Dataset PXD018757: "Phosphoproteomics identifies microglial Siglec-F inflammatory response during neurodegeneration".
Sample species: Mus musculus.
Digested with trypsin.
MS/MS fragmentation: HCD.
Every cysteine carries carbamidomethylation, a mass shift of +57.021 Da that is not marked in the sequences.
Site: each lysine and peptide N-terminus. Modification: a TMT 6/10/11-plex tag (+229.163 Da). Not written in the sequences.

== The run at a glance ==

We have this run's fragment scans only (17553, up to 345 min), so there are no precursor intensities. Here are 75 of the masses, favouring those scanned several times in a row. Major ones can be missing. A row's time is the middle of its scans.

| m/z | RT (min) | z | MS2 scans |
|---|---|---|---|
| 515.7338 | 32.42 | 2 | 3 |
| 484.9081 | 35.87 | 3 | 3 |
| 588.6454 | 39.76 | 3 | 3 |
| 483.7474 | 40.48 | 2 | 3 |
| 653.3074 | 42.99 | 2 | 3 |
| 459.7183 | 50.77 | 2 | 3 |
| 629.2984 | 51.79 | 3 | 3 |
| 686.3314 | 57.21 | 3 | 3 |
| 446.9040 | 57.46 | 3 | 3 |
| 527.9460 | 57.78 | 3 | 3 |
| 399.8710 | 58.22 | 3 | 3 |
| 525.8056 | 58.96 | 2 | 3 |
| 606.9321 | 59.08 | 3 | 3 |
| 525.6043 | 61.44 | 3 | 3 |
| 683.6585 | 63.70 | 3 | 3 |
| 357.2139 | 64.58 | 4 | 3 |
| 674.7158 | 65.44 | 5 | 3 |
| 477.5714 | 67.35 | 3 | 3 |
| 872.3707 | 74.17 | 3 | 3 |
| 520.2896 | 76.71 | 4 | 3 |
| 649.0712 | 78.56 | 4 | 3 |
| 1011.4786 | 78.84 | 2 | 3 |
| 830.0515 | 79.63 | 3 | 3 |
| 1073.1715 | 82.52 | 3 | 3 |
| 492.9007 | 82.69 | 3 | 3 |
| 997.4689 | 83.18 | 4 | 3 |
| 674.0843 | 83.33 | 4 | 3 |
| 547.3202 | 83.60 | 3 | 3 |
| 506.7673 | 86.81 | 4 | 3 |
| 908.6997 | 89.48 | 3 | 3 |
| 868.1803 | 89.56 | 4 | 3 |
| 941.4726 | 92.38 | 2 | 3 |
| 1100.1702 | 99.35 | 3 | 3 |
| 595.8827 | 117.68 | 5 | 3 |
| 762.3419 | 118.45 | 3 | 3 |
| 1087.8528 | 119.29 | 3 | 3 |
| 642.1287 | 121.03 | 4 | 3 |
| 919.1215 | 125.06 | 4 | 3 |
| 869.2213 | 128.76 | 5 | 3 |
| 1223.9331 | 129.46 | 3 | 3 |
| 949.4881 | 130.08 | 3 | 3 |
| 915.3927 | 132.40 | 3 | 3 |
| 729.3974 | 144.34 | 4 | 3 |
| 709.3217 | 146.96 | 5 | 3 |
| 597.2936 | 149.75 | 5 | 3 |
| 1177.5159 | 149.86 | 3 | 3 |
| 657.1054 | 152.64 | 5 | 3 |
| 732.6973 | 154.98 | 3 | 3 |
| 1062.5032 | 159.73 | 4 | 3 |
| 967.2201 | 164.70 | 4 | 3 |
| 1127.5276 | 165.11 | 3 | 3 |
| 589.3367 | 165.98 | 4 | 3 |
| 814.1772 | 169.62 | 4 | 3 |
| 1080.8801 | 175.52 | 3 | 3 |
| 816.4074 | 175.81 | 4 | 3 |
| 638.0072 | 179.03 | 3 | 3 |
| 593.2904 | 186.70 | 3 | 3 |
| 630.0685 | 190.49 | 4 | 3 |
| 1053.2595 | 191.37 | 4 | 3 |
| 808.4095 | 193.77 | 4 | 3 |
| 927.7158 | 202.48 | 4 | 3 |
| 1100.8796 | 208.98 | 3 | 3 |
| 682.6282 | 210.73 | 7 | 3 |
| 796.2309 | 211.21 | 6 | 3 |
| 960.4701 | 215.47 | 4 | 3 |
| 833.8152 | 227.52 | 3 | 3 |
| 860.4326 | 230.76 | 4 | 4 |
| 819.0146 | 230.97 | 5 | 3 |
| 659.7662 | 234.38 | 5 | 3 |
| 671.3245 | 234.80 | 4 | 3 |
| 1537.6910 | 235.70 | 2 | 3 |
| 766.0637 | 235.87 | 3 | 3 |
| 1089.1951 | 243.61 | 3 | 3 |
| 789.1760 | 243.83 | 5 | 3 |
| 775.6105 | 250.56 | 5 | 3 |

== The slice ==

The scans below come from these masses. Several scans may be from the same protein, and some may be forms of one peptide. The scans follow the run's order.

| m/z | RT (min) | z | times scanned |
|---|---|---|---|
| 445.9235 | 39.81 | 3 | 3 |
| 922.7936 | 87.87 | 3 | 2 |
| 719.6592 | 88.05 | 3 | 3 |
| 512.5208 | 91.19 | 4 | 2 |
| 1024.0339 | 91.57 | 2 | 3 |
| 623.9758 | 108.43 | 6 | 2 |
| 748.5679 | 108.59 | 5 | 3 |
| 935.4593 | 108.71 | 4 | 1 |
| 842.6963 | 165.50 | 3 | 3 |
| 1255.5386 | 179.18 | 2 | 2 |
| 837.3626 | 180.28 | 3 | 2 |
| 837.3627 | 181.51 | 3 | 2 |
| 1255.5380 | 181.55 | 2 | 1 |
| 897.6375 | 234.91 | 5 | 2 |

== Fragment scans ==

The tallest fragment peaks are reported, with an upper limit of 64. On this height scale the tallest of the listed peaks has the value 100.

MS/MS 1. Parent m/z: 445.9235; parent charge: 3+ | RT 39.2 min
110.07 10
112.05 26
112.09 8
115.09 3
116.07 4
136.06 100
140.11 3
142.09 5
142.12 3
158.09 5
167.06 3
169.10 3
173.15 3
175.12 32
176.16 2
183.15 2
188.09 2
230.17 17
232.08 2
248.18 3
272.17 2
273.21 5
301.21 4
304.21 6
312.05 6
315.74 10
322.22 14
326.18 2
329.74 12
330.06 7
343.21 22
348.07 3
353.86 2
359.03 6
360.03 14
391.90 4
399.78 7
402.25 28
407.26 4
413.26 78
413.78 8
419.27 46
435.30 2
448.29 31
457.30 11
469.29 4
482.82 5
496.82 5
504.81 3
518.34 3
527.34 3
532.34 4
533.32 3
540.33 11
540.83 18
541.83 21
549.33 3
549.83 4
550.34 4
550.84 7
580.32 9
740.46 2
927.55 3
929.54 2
Interpretation: AKPAS[+79.9663]PAR
Confidence in the match: confident
Protein: Microtubule-associated protein 1A (Map1a, Q9QYR6)
Peak identities:
Imm-R-17 112.09
y1-17 158.09
y1 175.12
intact tag 230.17
a1 273.21
b1 301.21
y3-17 326.18
b2^2 329.74
y3 343.21
prec-98^3 413.26
b4^2 413.78
b5-98^2 448.29
y7-98^2 469.29
b6-98^2 496.82
b7-98^2 532.34
y6-98 580.32

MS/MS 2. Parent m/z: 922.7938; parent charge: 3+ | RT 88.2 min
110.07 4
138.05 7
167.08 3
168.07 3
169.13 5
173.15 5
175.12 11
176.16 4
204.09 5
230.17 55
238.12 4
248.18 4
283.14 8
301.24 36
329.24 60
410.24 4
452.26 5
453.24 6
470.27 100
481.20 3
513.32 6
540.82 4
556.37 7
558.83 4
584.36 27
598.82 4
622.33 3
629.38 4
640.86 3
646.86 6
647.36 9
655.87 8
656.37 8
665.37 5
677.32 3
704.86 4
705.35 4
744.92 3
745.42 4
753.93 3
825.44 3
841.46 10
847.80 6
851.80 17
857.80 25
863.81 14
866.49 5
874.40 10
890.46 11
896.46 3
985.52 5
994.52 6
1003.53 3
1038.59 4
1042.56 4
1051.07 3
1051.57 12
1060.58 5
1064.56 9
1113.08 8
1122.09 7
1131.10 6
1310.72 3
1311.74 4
Interpretation: VPSAPGQES[+79.9663]PVPDTKST[+79.9663]PPTR
Confidence in the match: tentative
Not ruled out: VPSAPGQES[+79.9663]PVPDT[+79.9663]KSTPPTR - doubtful; VPSAPGQES[+79.9663]PVPDTKS[+79.9663]TPPTR - doubtful
Too few site-determining ions to place the modification firmly.
Protein: Microtubule-associated protein 1A (Map1a, Q9QYR6)
Peak identities (first sequence):
y1 175.12
intact tag 230.17
internal-PGQ 283.14
a1 301.24
b1 329.24
y4-18 452.26
y4-17 453.24
y4 470.27
b3 513.32
a4 556.37
b4 584.36
y8^2 598.82
y10-98^2 655.87
y10-98^2 isotope 656.37
y10^2 704.86
y10^2 isotope 705.35
y12-98^2 753.93
b7 866.49
b9-98 1064.56
y10-98 1310.72

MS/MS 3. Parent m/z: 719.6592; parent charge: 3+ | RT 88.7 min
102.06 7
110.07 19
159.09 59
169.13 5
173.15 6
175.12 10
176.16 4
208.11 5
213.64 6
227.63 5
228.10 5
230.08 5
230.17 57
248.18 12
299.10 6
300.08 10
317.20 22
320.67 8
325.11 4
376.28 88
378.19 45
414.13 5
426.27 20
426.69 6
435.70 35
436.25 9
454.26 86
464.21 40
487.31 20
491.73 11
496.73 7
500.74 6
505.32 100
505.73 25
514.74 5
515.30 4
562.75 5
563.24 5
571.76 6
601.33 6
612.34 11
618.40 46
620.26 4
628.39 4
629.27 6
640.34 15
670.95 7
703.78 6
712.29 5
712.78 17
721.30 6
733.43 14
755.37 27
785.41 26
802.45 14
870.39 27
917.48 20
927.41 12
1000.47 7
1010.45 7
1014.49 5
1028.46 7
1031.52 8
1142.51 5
Interpretation: SHWDDGTNDS[+79.9663]DLEK
Confidence in the match: confident
Protein: Microtubule-associated protein 1A (Map1a, Q9QYR6)
Peak identities:
Imm-E 102.06
Imm-H 110.07
Imm-W 159.09
b2^2 227.63
internal-ND 230.08
intact tag 230.17
b1 317.20
b3^2 320.67
y1 376.28
b4^2 378.19
a2 426.27
b5-18^2 426.69
b5^2 435.70
b2-18 436.25
b2 454.26
b6^2 464.21
y2-18 487.31
y2 505.32
b7-18^2 505.73
b7^2 514.74
b8-18^2 562.75
b8-17^2 563.24
b8^2 571.76
a3 612.34
y3 618.40
b9-18^2 620.26
b9^2 629.27
b3 640.34
b11-98^2 721.30
y4 733.43
b4 755.37
y5-98 802.45
b5 870.39
y6-98 917.48
b6 927.41
a7 1000.47
b7-18 1010.45
b7 1028.46
y7-98 1031.52
b8 1142.51

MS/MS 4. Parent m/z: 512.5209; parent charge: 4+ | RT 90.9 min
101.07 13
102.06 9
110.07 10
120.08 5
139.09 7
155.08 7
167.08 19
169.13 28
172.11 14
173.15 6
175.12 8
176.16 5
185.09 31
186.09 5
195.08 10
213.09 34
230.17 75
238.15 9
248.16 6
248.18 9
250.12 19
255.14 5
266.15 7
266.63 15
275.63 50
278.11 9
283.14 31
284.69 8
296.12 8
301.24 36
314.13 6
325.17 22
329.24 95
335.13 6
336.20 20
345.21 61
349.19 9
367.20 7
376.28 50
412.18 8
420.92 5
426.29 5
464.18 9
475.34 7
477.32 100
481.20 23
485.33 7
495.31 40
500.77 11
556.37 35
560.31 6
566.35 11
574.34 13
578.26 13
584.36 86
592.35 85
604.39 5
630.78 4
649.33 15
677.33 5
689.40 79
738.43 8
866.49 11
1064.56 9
Interpretation: VPSAPGQES[+79.9663]PVPDTK
Confidence in the match: confident
Protein: Microtubule-associated protein 1A (Map1a, Q9QYR6)
Peak identities:
Imm-Q 101.07
Imm-E 102.06
internal-PG 155.08
internal-PS-18 167.08
internal-PS 185.09
internal-GQ 186.09
internal-PD 213.09
intact tag 230.17
internal-PGQ 283.14
internal-PDT-18 296.12
a1 301.24
internal-PDT 314.13
b1 329.24
y4-18^2 336.20
y4^2 345.21
y1 376.28
internal-PGQE 412.18
b2 426.29
y2 477.32
a3 485.33
b3-18 495.31
a4 556.37
b4-18 566.35
y3-18 574.34
b4 584.36
y3 592.35
y4 689.40
b6 738.43
b7 866.49
b9-98 1064.56

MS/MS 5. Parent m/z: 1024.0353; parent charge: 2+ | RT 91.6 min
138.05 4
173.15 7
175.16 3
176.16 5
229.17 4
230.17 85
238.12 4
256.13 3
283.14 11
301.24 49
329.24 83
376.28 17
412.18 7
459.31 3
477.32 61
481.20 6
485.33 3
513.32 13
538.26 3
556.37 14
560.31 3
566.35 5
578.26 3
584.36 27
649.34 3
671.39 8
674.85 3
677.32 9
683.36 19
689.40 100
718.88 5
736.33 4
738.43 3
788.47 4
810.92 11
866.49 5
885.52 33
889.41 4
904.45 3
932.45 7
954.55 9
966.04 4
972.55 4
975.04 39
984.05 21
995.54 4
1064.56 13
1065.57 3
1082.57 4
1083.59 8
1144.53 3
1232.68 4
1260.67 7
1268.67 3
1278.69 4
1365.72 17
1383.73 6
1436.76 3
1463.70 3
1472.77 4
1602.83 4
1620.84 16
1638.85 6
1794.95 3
The same neutral mass as scan 4, at another charge. Shared peaks include scan 4's b1, b4, b6, b7, y1, y2 and y4.
Interpretation: VPSAPGQES[+79.9663]PVPDTK
Confidence in the match: confident
Protein: Microtubule-associated protein 1A (Map1a, Q9QYR6)
Peak identities:
intact tag 230.17
internal-PSA-18 238.12
internal-PSA 256.13
internal-PGQ 283.14
a1 301.24
b1 329.24
y1 376.28
internal-PGQE 412.18
y2-18 459.31
y2 477.32
a3 485.33
b3 513.32
internal-PSAPGQ 538.26
a4 556.37
b4-18 566.35
b4 584.36
y4-18 671.39
y11-98^2 683.36
y4 689.40
y12-98^2 718.88
b6 738.43
y5 788.47
y14-98^2 810.92
b7 866.49
y6 885.52
y7-98 954.55
prec-98^2 975.04
b8 995.54
b9-98 1064.56
y8-98 1083.59
b9-18 1144.53
b11-98 1260.67
y10-98 1268.67
y11-98 1365.72
y12-98 1436.76
y11 1463.70
b13-98 1472.77
y14-98 1620.84

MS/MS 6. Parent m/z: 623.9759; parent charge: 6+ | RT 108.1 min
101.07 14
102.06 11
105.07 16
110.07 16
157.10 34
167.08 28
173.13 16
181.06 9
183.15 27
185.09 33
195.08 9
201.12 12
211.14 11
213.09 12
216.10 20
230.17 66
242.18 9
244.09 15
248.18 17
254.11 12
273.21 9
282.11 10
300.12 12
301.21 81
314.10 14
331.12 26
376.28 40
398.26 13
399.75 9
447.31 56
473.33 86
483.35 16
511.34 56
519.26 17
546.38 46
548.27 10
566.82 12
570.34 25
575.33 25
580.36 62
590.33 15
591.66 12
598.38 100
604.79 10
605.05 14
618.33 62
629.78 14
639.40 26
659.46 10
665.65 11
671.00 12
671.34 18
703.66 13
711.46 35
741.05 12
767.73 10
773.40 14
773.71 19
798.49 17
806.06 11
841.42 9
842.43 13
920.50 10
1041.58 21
Interpretation: APISLSQDPSPPLNGSTTSCGPDRRT[+79.9663]PS[+79.9663]PK
Confidence in the match: tentative
Not ruled out: APISLSQDPS[+79.9663]PPLNGSTTSCGPDRRTPS[+79.9663]PK - doubtful
Too few site-determining ions to place the modification firmly.
Protein: Microtubule-associated protein 1A (Map1a, Q9QYR6), if the peptide is right
Peak identities (first sequence):
Imm-Q 101.07
intact tag 230.17
a1 273.21
internal-DPS-18 282.11
internal-DPS 300.12
b1 301.21
internal-SQD 331.12
y1 376.28
b2 398.26
y2 473.33
a3 483.35
b3 511.34
y7-98^2 566.82
b4-18 580.36
b4 598.38
y4-98 639.40
b5 711.46
b6 798.49
b8 1041.58

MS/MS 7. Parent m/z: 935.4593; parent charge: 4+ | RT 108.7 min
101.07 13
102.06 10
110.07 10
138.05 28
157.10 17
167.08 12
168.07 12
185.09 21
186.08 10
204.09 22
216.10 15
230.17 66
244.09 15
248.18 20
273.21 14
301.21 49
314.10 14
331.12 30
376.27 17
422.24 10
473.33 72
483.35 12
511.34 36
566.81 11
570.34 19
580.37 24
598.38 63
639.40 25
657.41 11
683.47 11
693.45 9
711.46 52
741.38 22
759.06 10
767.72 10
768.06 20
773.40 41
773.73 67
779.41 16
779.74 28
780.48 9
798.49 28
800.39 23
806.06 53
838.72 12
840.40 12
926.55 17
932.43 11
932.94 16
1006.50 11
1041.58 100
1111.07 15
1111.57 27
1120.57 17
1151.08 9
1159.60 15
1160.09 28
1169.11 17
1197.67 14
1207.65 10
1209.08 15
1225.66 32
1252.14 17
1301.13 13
Interpretation: APISLSQDPSPPLNGSTTSCGPDRRT[+79.9663]PS[+79.9663]PK
Confidence in the match: leaning
Protein: Microtubule-associated protein 1A (Map1a, Q9QYR6), if the peptide is right
Peak identities:
Imm-Q 101.07
intact tag 230.17
a1 273.21
b1 301.21
internal-SQD 331.12
y1 376.27
internal-PPLN 422.24
y2 473.33
a3 483.35
b3 511.34
y7-98^2 566.81
b4-18 580.37
b4 598.38
y4-98 639.40
a5 683.47
b5-18 693.45
b5 711.46
b6-18 780.48
b6 798.49
y20^3 838.72
b7 926.55
b8 1041.58
a10 1197.67
b10-18 1207.65
b10 1225.66

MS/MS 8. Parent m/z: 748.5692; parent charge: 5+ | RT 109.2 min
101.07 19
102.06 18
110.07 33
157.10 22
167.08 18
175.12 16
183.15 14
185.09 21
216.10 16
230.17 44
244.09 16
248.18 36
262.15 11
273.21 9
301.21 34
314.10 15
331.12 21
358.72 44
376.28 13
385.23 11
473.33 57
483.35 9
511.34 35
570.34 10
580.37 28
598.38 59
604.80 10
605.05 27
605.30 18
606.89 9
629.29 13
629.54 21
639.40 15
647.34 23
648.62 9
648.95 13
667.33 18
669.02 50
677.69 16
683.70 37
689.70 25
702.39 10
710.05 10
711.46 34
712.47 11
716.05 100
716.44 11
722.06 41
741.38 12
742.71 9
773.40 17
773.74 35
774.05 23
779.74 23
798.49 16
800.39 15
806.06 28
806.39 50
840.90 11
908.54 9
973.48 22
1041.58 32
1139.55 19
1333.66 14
Interpretation: APISLSQDPS[+79.9663]PPLNGSTTSCGPDRRTPS[+79.9663]PK
Confidence in the match: tentative
Not ruled out: APISLSQDPSPPLNGSTTSCGPDRRT[+79.9663]PS[+79.9663]PK - doubtful; APISLSQDPSPPLNGSTTS[+79.9663]CGPDRRTPS[+79.9663]PK - doubtful; APISLSQDPSPPLNGS[+79.9663]TTSCGPDRRTPS[+79.9663]PK - doubtful
Too few site-determining ions to place the modification firmly.
Protein: Microtubule-associated protein 1A (Map1a, Q9QYR6), if the peptide is right
Peak identities (first sequence):
Imm-Q 101.07
intact tag 230.17
a1 273.21
b1 301.21
internal-SQD 331.12
y1 376.28
y2 473.33
a3 483.35
b3 511.34
b4-18 580.37
b4 598.38
y4-98 639.40
b5 711.46
b6 798.49
b7-18 908.54
b8 1041.58

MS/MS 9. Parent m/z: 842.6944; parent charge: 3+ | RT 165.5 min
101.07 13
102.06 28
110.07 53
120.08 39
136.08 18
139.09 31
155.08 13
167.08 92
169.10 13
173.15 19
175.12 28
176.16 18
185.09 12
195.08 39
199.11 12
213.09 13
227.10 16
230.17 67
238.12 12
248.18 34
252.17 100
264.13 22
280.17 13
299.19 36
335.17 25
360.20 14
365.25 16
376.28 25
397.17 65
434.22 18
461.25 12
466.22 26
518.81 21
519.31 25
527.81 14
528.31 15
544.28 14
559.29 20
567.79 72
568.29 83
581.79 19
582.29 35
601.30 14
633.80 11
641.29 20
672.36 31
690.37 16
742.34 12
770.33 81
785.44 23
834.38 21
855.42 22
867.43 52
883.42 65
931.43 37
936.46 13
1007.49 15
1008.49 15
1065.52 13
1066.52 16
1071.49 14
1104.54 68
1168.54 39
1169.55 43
Interpretation: S[+79.9663]PFEIIS[+79.9663]PPAS[+79.9663]PPEM[+15.9949]TGQR
Confidence in the match: confident
Protein: Microtubule-associated protein 1A (Map1a, Q9QYR6)
Peak identities:
Imm-Q 101.07
Imm-E 102.06
Imm-F 120.08
y1 175.12
intact tag 230.17
y3 360.20
b1 397.17
y8-64^2 434.22
y4 461.25
y8^2 466.22
y5-64 544.28
b3 641.29
b4-98 672.36
a4 742.34
b4 770.33
b5-98 785.44
y7 834.38
a5 855.42
y8-64 867.43
b5 883.42
y8 931.43
b7-98 1065.52
b7-98 isotope 1066.52
y10-98 1071.49
y11-98 1168.54
y11-98 isotope 1169.55

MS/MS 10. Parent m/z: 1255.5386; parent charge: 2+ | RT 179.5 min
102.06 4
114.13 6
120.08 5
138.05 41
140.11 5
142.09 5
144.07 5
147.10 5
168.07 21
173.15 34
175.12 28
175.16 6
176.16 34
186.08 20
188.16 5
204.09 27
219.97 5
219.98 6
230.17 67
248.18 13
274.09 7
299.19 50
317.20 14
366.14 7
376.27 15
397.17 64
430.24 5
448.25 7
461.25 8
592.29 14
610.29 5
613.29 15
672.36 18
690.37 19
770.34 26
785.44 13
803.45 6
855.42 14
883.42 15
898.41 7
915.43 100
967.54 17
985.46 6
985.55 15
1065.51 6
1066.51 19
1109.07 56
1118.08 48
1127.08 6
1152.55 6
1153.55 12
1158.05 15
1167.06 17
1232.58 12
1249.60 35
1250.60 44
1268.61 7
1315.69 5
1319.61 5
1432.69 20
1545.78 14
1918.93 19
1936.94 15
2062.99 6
Relative to scan 9, this peptide measures about 16.00 Da lighter. The peaks in common include scan 9's b1, b4, b5, y1 and y4. Shifted by that mass: that scan's y8 to 915.43.
Interpretation: S[+79.9663]PFEIIS[+79.9663]PPAS[+79.9663]PPEMTGQR
Confidence in the match: confident
Protein: Microtubule-associated protein 1A (Map1a, Q9QYR6)
Peak identities:
Imm-E 102.06
Imm-F 120.08
y1 175.12
intact tag 230.17
b1 397.17
y4 461.25
y5 592.29
a3 613.29
b4-98 672.36
b4 770.34
b5-98 785.44
a5 855.42
b5 883.42
y8-17 898.41
y8 915.43
b7-98 1065.51
y11-98 1152.55
y12-98 1249.60
y12-98 isotope 1250.60

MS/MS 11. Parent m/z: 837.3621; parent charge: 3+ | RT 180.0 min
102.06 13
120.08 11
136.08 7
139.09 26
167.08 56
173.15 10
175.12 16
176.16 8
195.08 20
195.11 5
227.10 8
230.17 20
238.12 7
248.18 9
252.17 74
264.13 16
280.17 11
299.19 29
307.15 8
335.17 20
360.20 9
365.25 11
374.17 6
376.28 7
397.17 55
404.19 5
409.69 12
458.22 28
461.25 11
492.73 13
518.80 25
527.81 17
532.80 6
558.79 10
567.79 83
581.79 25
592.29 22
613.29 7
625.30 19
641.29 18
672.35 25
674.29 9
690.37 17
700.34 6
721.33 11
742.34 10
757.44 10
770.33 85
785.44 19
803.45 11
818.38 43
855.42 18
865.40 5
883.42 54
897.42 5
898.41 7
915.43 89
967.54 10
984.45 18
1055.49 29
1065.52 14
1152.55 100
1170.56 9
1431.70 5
The same neutral mass as scan 10, at another charge. Recurring here: that scan's b1, b4, b5, y1, y4, y5 and y8.
Interpretation: S[+79.9663]PFEIIS[+79.9663]PPAS[+79.9663]PPEMTGQR
Confidence in the match: confident
Protein: Microtubule-associated protein 1A (Map1a, Q9QYR6)
Peak identities:
Imm-E 102.06
Imm-F 120.08
y1 175.12
internal-PP 195.11
internal-PE 227.10
intact tag 230.17
y3 360.20
internal-PFE 374.17
b1 397.17
y7^2 409.69
y8^2 458.22
y4 461.25
y9-98^2 492.73
y5 592.29
a3 613.29
y12-98^2 625.30
b3 641.29
b4-98 672.35
y12^2 674.29
y6 721.33
a4 742.34
b4 770.33
b5-98 785.44
y7 818.38
a5 855.42
b5-18 865.40
b5 883.42
y8-18 897.42
y8-17 898.41
y8 915.43
y9-98 984.45
y10-98 1055.49
b7-98 1065.52
y11-98 1152.55

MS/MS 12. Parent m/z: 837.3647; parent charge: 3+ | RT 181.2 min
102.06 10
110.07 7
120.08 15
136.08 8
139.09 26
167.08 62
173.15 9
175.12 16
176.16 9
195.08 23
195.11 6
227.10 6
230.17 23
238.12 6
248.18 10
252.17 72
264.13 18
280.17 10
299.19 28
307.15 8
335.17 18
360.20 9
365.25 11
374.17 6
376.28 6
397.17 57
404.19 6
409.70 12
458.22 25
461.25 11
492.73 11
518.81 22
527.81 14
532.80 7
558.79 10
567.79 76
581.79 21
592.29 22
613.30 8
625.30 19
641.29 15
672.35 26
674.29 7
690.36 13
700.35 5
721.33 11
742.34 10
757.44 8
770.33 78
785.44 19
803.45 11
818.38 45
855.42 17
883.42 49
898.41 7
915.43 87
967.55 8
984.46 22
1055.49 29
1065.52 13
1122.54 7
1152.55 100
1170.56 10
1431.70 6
The same precursor as scan 11. Shared peaks include scan 11's y4, y5, y6, y7, y7^2, y8, y8^2 and y12^2.
Interpretation: S[+79.9663]PFEIIS[+79.9663]PPAS[+79.9663]PPEMTGQR
Confidence in the match: confident
Protein: Microtubule-associated protein 1A (Map1a, Q9QYR6)
Peak identities:
Imm-E 102.06
Imm-F 120.08
y1 175.12
internal-PP 195.11
internal-PE 227.10
intact tag 230.17
y3 360.20
internal-PFE 374.17
b1 397.17
y7^2 409.70
y8^2 458.22
y4 461.25
y9-98^2 492.73
y5 592.29
a3 613.30
y12-98^2 625.30
b3 641.29
b4-98 672.35
y12^2 674.29
y6 721.33
a4 742.34
b4 770.33
b5-98 785.44
y7 818.38
a5 855.42
b5 883.42
y8-17 898.41
y8 915.43
y9-98 984.46
y10-98 1055.49
b7-98 1065.52
y11-98 1152.55

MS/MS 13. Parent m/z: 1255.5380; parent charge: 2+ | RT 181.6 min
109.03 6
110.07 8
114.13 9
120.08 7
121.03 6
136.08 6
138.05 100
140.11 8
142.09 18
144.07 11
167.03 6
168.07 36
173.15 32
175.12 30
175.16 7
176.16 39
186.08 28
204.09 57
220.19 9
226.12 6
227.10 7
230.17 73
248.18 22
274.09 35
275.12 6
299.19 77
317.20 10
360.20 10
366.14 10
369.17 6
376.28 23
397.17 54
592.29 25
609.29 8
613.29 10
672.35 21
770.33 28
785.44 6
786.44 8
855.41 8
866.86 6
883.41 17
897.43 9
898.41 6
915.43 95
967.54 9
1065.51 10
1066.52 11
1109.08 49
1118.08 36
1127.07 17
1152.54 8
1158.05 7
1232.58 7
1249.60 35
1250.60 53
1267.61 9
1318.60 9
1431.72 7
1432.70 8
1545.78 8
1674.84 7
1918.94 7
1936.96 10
The same precursor as scan 10, but 2 min later. Recurring here: scan 10's b1, b4, b5, y1, y5 and y8.
Interpretation: S[+79.9663]PFEIIS[+79.9663]PPAS[+79.9663]PPEMTGQR
Confidence in the match: confident
Protein: Microtubule-associated protein 1A (Map1a, Q9QYR6)
Peak identities:
Imm-F 120.08
y1 175.12
intact tag 230.17
y3 360.20
a1 369.17
b1 397.17
y5 592.29
a3 613.29
b4-98 672.35
b4 770.33
b5-98 785.44
b5 883.41
y8-18 897.43
y8-17 898.41
y8 915.43
b7-98 1065.51
b7-98 isotope 1066.52
y11-98 1152.54
y12-98 1249.60
y12-98 isotope 1250.60

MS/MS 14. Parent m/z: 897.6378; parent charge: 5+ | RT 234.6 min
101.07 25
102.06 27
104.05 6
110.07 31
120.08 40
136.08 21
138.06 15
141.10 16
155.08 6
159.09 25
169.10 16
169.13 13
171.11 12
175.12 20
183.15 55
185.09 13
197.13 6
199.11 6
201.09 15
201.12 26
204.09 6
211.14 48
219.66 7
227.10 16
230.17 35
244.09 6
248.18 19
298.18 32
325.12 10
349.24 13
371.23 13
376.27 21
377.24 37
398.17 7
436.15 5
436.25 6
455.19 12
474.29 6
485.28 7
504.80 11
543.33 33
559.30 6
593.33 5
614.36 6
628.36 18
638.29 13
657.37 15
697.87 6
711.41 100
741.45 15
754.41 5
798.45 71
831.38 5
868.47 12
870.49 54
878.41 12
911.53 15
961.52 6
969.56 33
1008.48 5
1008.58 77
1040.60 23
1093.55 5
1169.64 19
Interpretation: FPPGLEVAEQS[+79.9663]SGELGPGNEPAAHSLWDLT[+79.9663]PLSPAPLASR
Confidence in the match: doubtful
Not ruled out: FPPGLEVAEQSS[+79.9663]GELGPGNEPAAHSLWDLT[+79.9663]PLSPAPLASR - doubtful; FPPGLEVAEQSSGELGPGNEPAAHS[+79.9663]LWDLT[+79.9663]PLSPAPLASR - doubtful; FPPGLEVAEQS[+79.9663]SGELGPGNEPAAHS[+79.9663]LWDLTPLSPAPLASR - doubtful
Too few site-determining ions to place the modification firmly.
Protein: Microtubule-associated protein 1A (Map1a, Q9QYR6), if the peptide is right
Peak identities (first sequence):
Imm-Q 101.07
Imm-E 102.06
Imm-H 110.07
Imm-F 120.08
internal-PA-28 141.10
internal-PG 155.08
Imm-W 159.09
internal-PA 169.10
internal-GL 171.11
y1 175.12
internal-PL-28 183.15
internal-SP 185.09
internal-EP-28 199.11
internal-AE 201.09
internal-SL 201.12
internal-PL 211.14
internal-EP 227.10
intact tag 230.17
internal-NE 244.09
internal-PLS 298.18
a1 349.24
b1 377.24
internal-PGNE 398.17
b2 474.29
y10^2 504.80
y5 543.33
internal-PPGLEV 593.33
y6 614.36
b4 628.36
y7 711.41
b5 741.45
y8 798.45
b6 870.49
y9 911.53
b7 969.56
y10 1008.58
b8 1040.60
b9 1169.64

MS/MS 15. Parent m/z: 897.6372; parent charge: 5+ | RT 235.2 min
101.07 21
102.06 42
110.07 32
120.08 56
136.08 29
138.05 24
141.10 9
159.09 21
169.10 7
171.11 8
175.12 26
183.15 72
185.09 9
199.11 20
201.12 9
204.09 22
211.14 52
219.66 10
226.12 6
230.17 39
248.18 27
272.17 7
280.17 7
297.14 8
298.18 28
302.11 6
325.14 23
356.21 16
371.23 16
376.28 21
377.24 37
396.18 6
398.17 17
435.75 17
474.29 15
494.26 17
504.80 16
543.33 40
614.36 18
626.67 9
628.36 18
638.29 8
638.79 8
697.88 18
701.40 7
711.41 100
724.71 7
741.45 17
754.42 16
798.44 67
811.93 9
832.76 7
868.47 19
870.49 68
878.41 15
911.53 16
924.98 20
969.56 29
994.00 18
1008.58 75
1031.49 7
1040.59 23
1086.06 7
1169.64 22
Interpretation: FPPGLEVAEQS[+79.9663]SGELGPGNEPAAHSLWDLT[+79.9663]PLSPAPLASR
Confidence in the match: doubtful
Not ruled out: FPPGLEVAEQSS[+79.9663]GELGPGNEPAAHSLWDLT[+79.9663]PLSPAPLASR - doubtful; FPPGLEVAEQSSGELGPGNEPAAHS[+79.9663]LWDLT[+79.9663]PLSPAPLASR - doubtful; FPPGLEVAEQS[+79.9663]SGELGPGNEPAAHS[+79.9663]LWDLTPLSPAPLASR - doubtful
Too few site-determining ions to place the modification firmly.
Protein: Microtubule-associated protein 1A (Map1a, Q9QYR6), if the peptide is right
Peak identities (first sequence):
Imm-Q 101.07
Imm-E 102.06
Imm-H 110.07
Imm-F 120.08
internal-PA-28 141.10
Imm-W 159.09
internal-PA 169.10
internal-GL 171.11
y1 175.12
internal-PL-28 183.15
internal-SP 185.09
internal-SL 201.12
internal-PL 211.14
intact tag 230.17
y5^2 272.17
internal-PLS-18 280.17
internal-PLS 298.18
internal-WD 302.11
y7^2 356.21
b1 377.24
internal-PGNE 398.17
b2 474.29
internal-PPGLE 494.26
y10^2 504.80
y5 543.33
y6 614.36
b4 628.36
y7 711.41
b5 741.45
y8 798.44
b6 870.49
y9 911.53
b7 969.56
y10 1008.58
b8 1040.59
b9 1169.64

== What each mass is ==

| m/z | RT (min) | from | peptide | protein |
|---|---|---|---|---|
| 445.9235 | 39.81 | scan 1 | AKPAS[+79.9663]PAR | Map1a |
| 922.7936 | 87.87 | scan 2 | VPSAPGQES[+79.9663]PVPDTKST[+79.9663]PPTR (site uncertain) | Map1a |
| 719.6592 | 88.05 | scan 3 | SHWDDGTNDS[+79.9663]DLEK | Map1a |
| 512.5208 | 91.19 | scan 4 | VPSAPGQES[+79.9663]PVPDTK | Map1a |
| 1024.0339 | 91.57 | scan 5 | VPSAPGQES[+79.9663]PVPDTK | Map1a |
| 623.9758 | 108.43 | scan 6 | APISLSQDPSPPLNGSTTSCGPDRRT[+79.9663]PS[+79.9663]PK (uncertain) | Map1a, if the peptide is right |
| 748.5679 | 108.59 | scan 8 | APISLSQDPS[+79.9663]PPLNGSTTSCGPDRRTPS[+79.9663]PK (only a guess) | Map1a, if the peptide is right |
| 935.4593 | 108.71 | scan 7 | APISLSQDPSPPLNGSTTSCGPDRRT[+79.9663]PS[+79.9663]PK (uncertain) | Map1a, if the peptide is right |
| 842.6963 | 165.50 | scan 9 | S[+79.9663]PFEIIS[+79.9663]PPAS[+79.9663]PPEM[+15.9949]TGQR | Map1a |
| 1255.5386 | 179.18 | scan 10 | S[+79.9663]PFEIIS[+79.9663]PPAS[+79.9663]PPEMTGQR | Map1a |
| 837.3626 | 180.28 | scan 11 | S[+79.9663]PFEIIS[+79.9663]PPAS[+79.9663]PPEMTGQR | Map1a |
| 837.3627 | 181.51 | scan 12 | S[+79.9663]PFEIIS[+79.9663]PPAS[+79.9663]PPEMTGQR | Map1a |
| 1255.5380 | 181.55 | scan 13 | S[+79.9663]PFEIIS[+79.9663]PPAS[+79.9663]PPEMTGQR | Map1a |
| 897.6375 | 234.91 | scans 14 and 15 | FPPGLEVAEQS[+79.9663]SGELGPGNEPAAHSLWDLT[+79.9663]PLSPAPLASR (only a guess) | Map1a, if the peptide is right |

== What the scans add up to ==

- Scans 1, 2, 3, 4, 5, 9, 10, 11, 12 and 13: 5 peptides of Microtubule-associated protein 1A (Map1a, Q9QYR6). These scans cover residues 1762-1801, 2073-2086 and 2587-2594 of its 2776 residues. Scans 6, 7, 8, 14 and 15 may belong here too.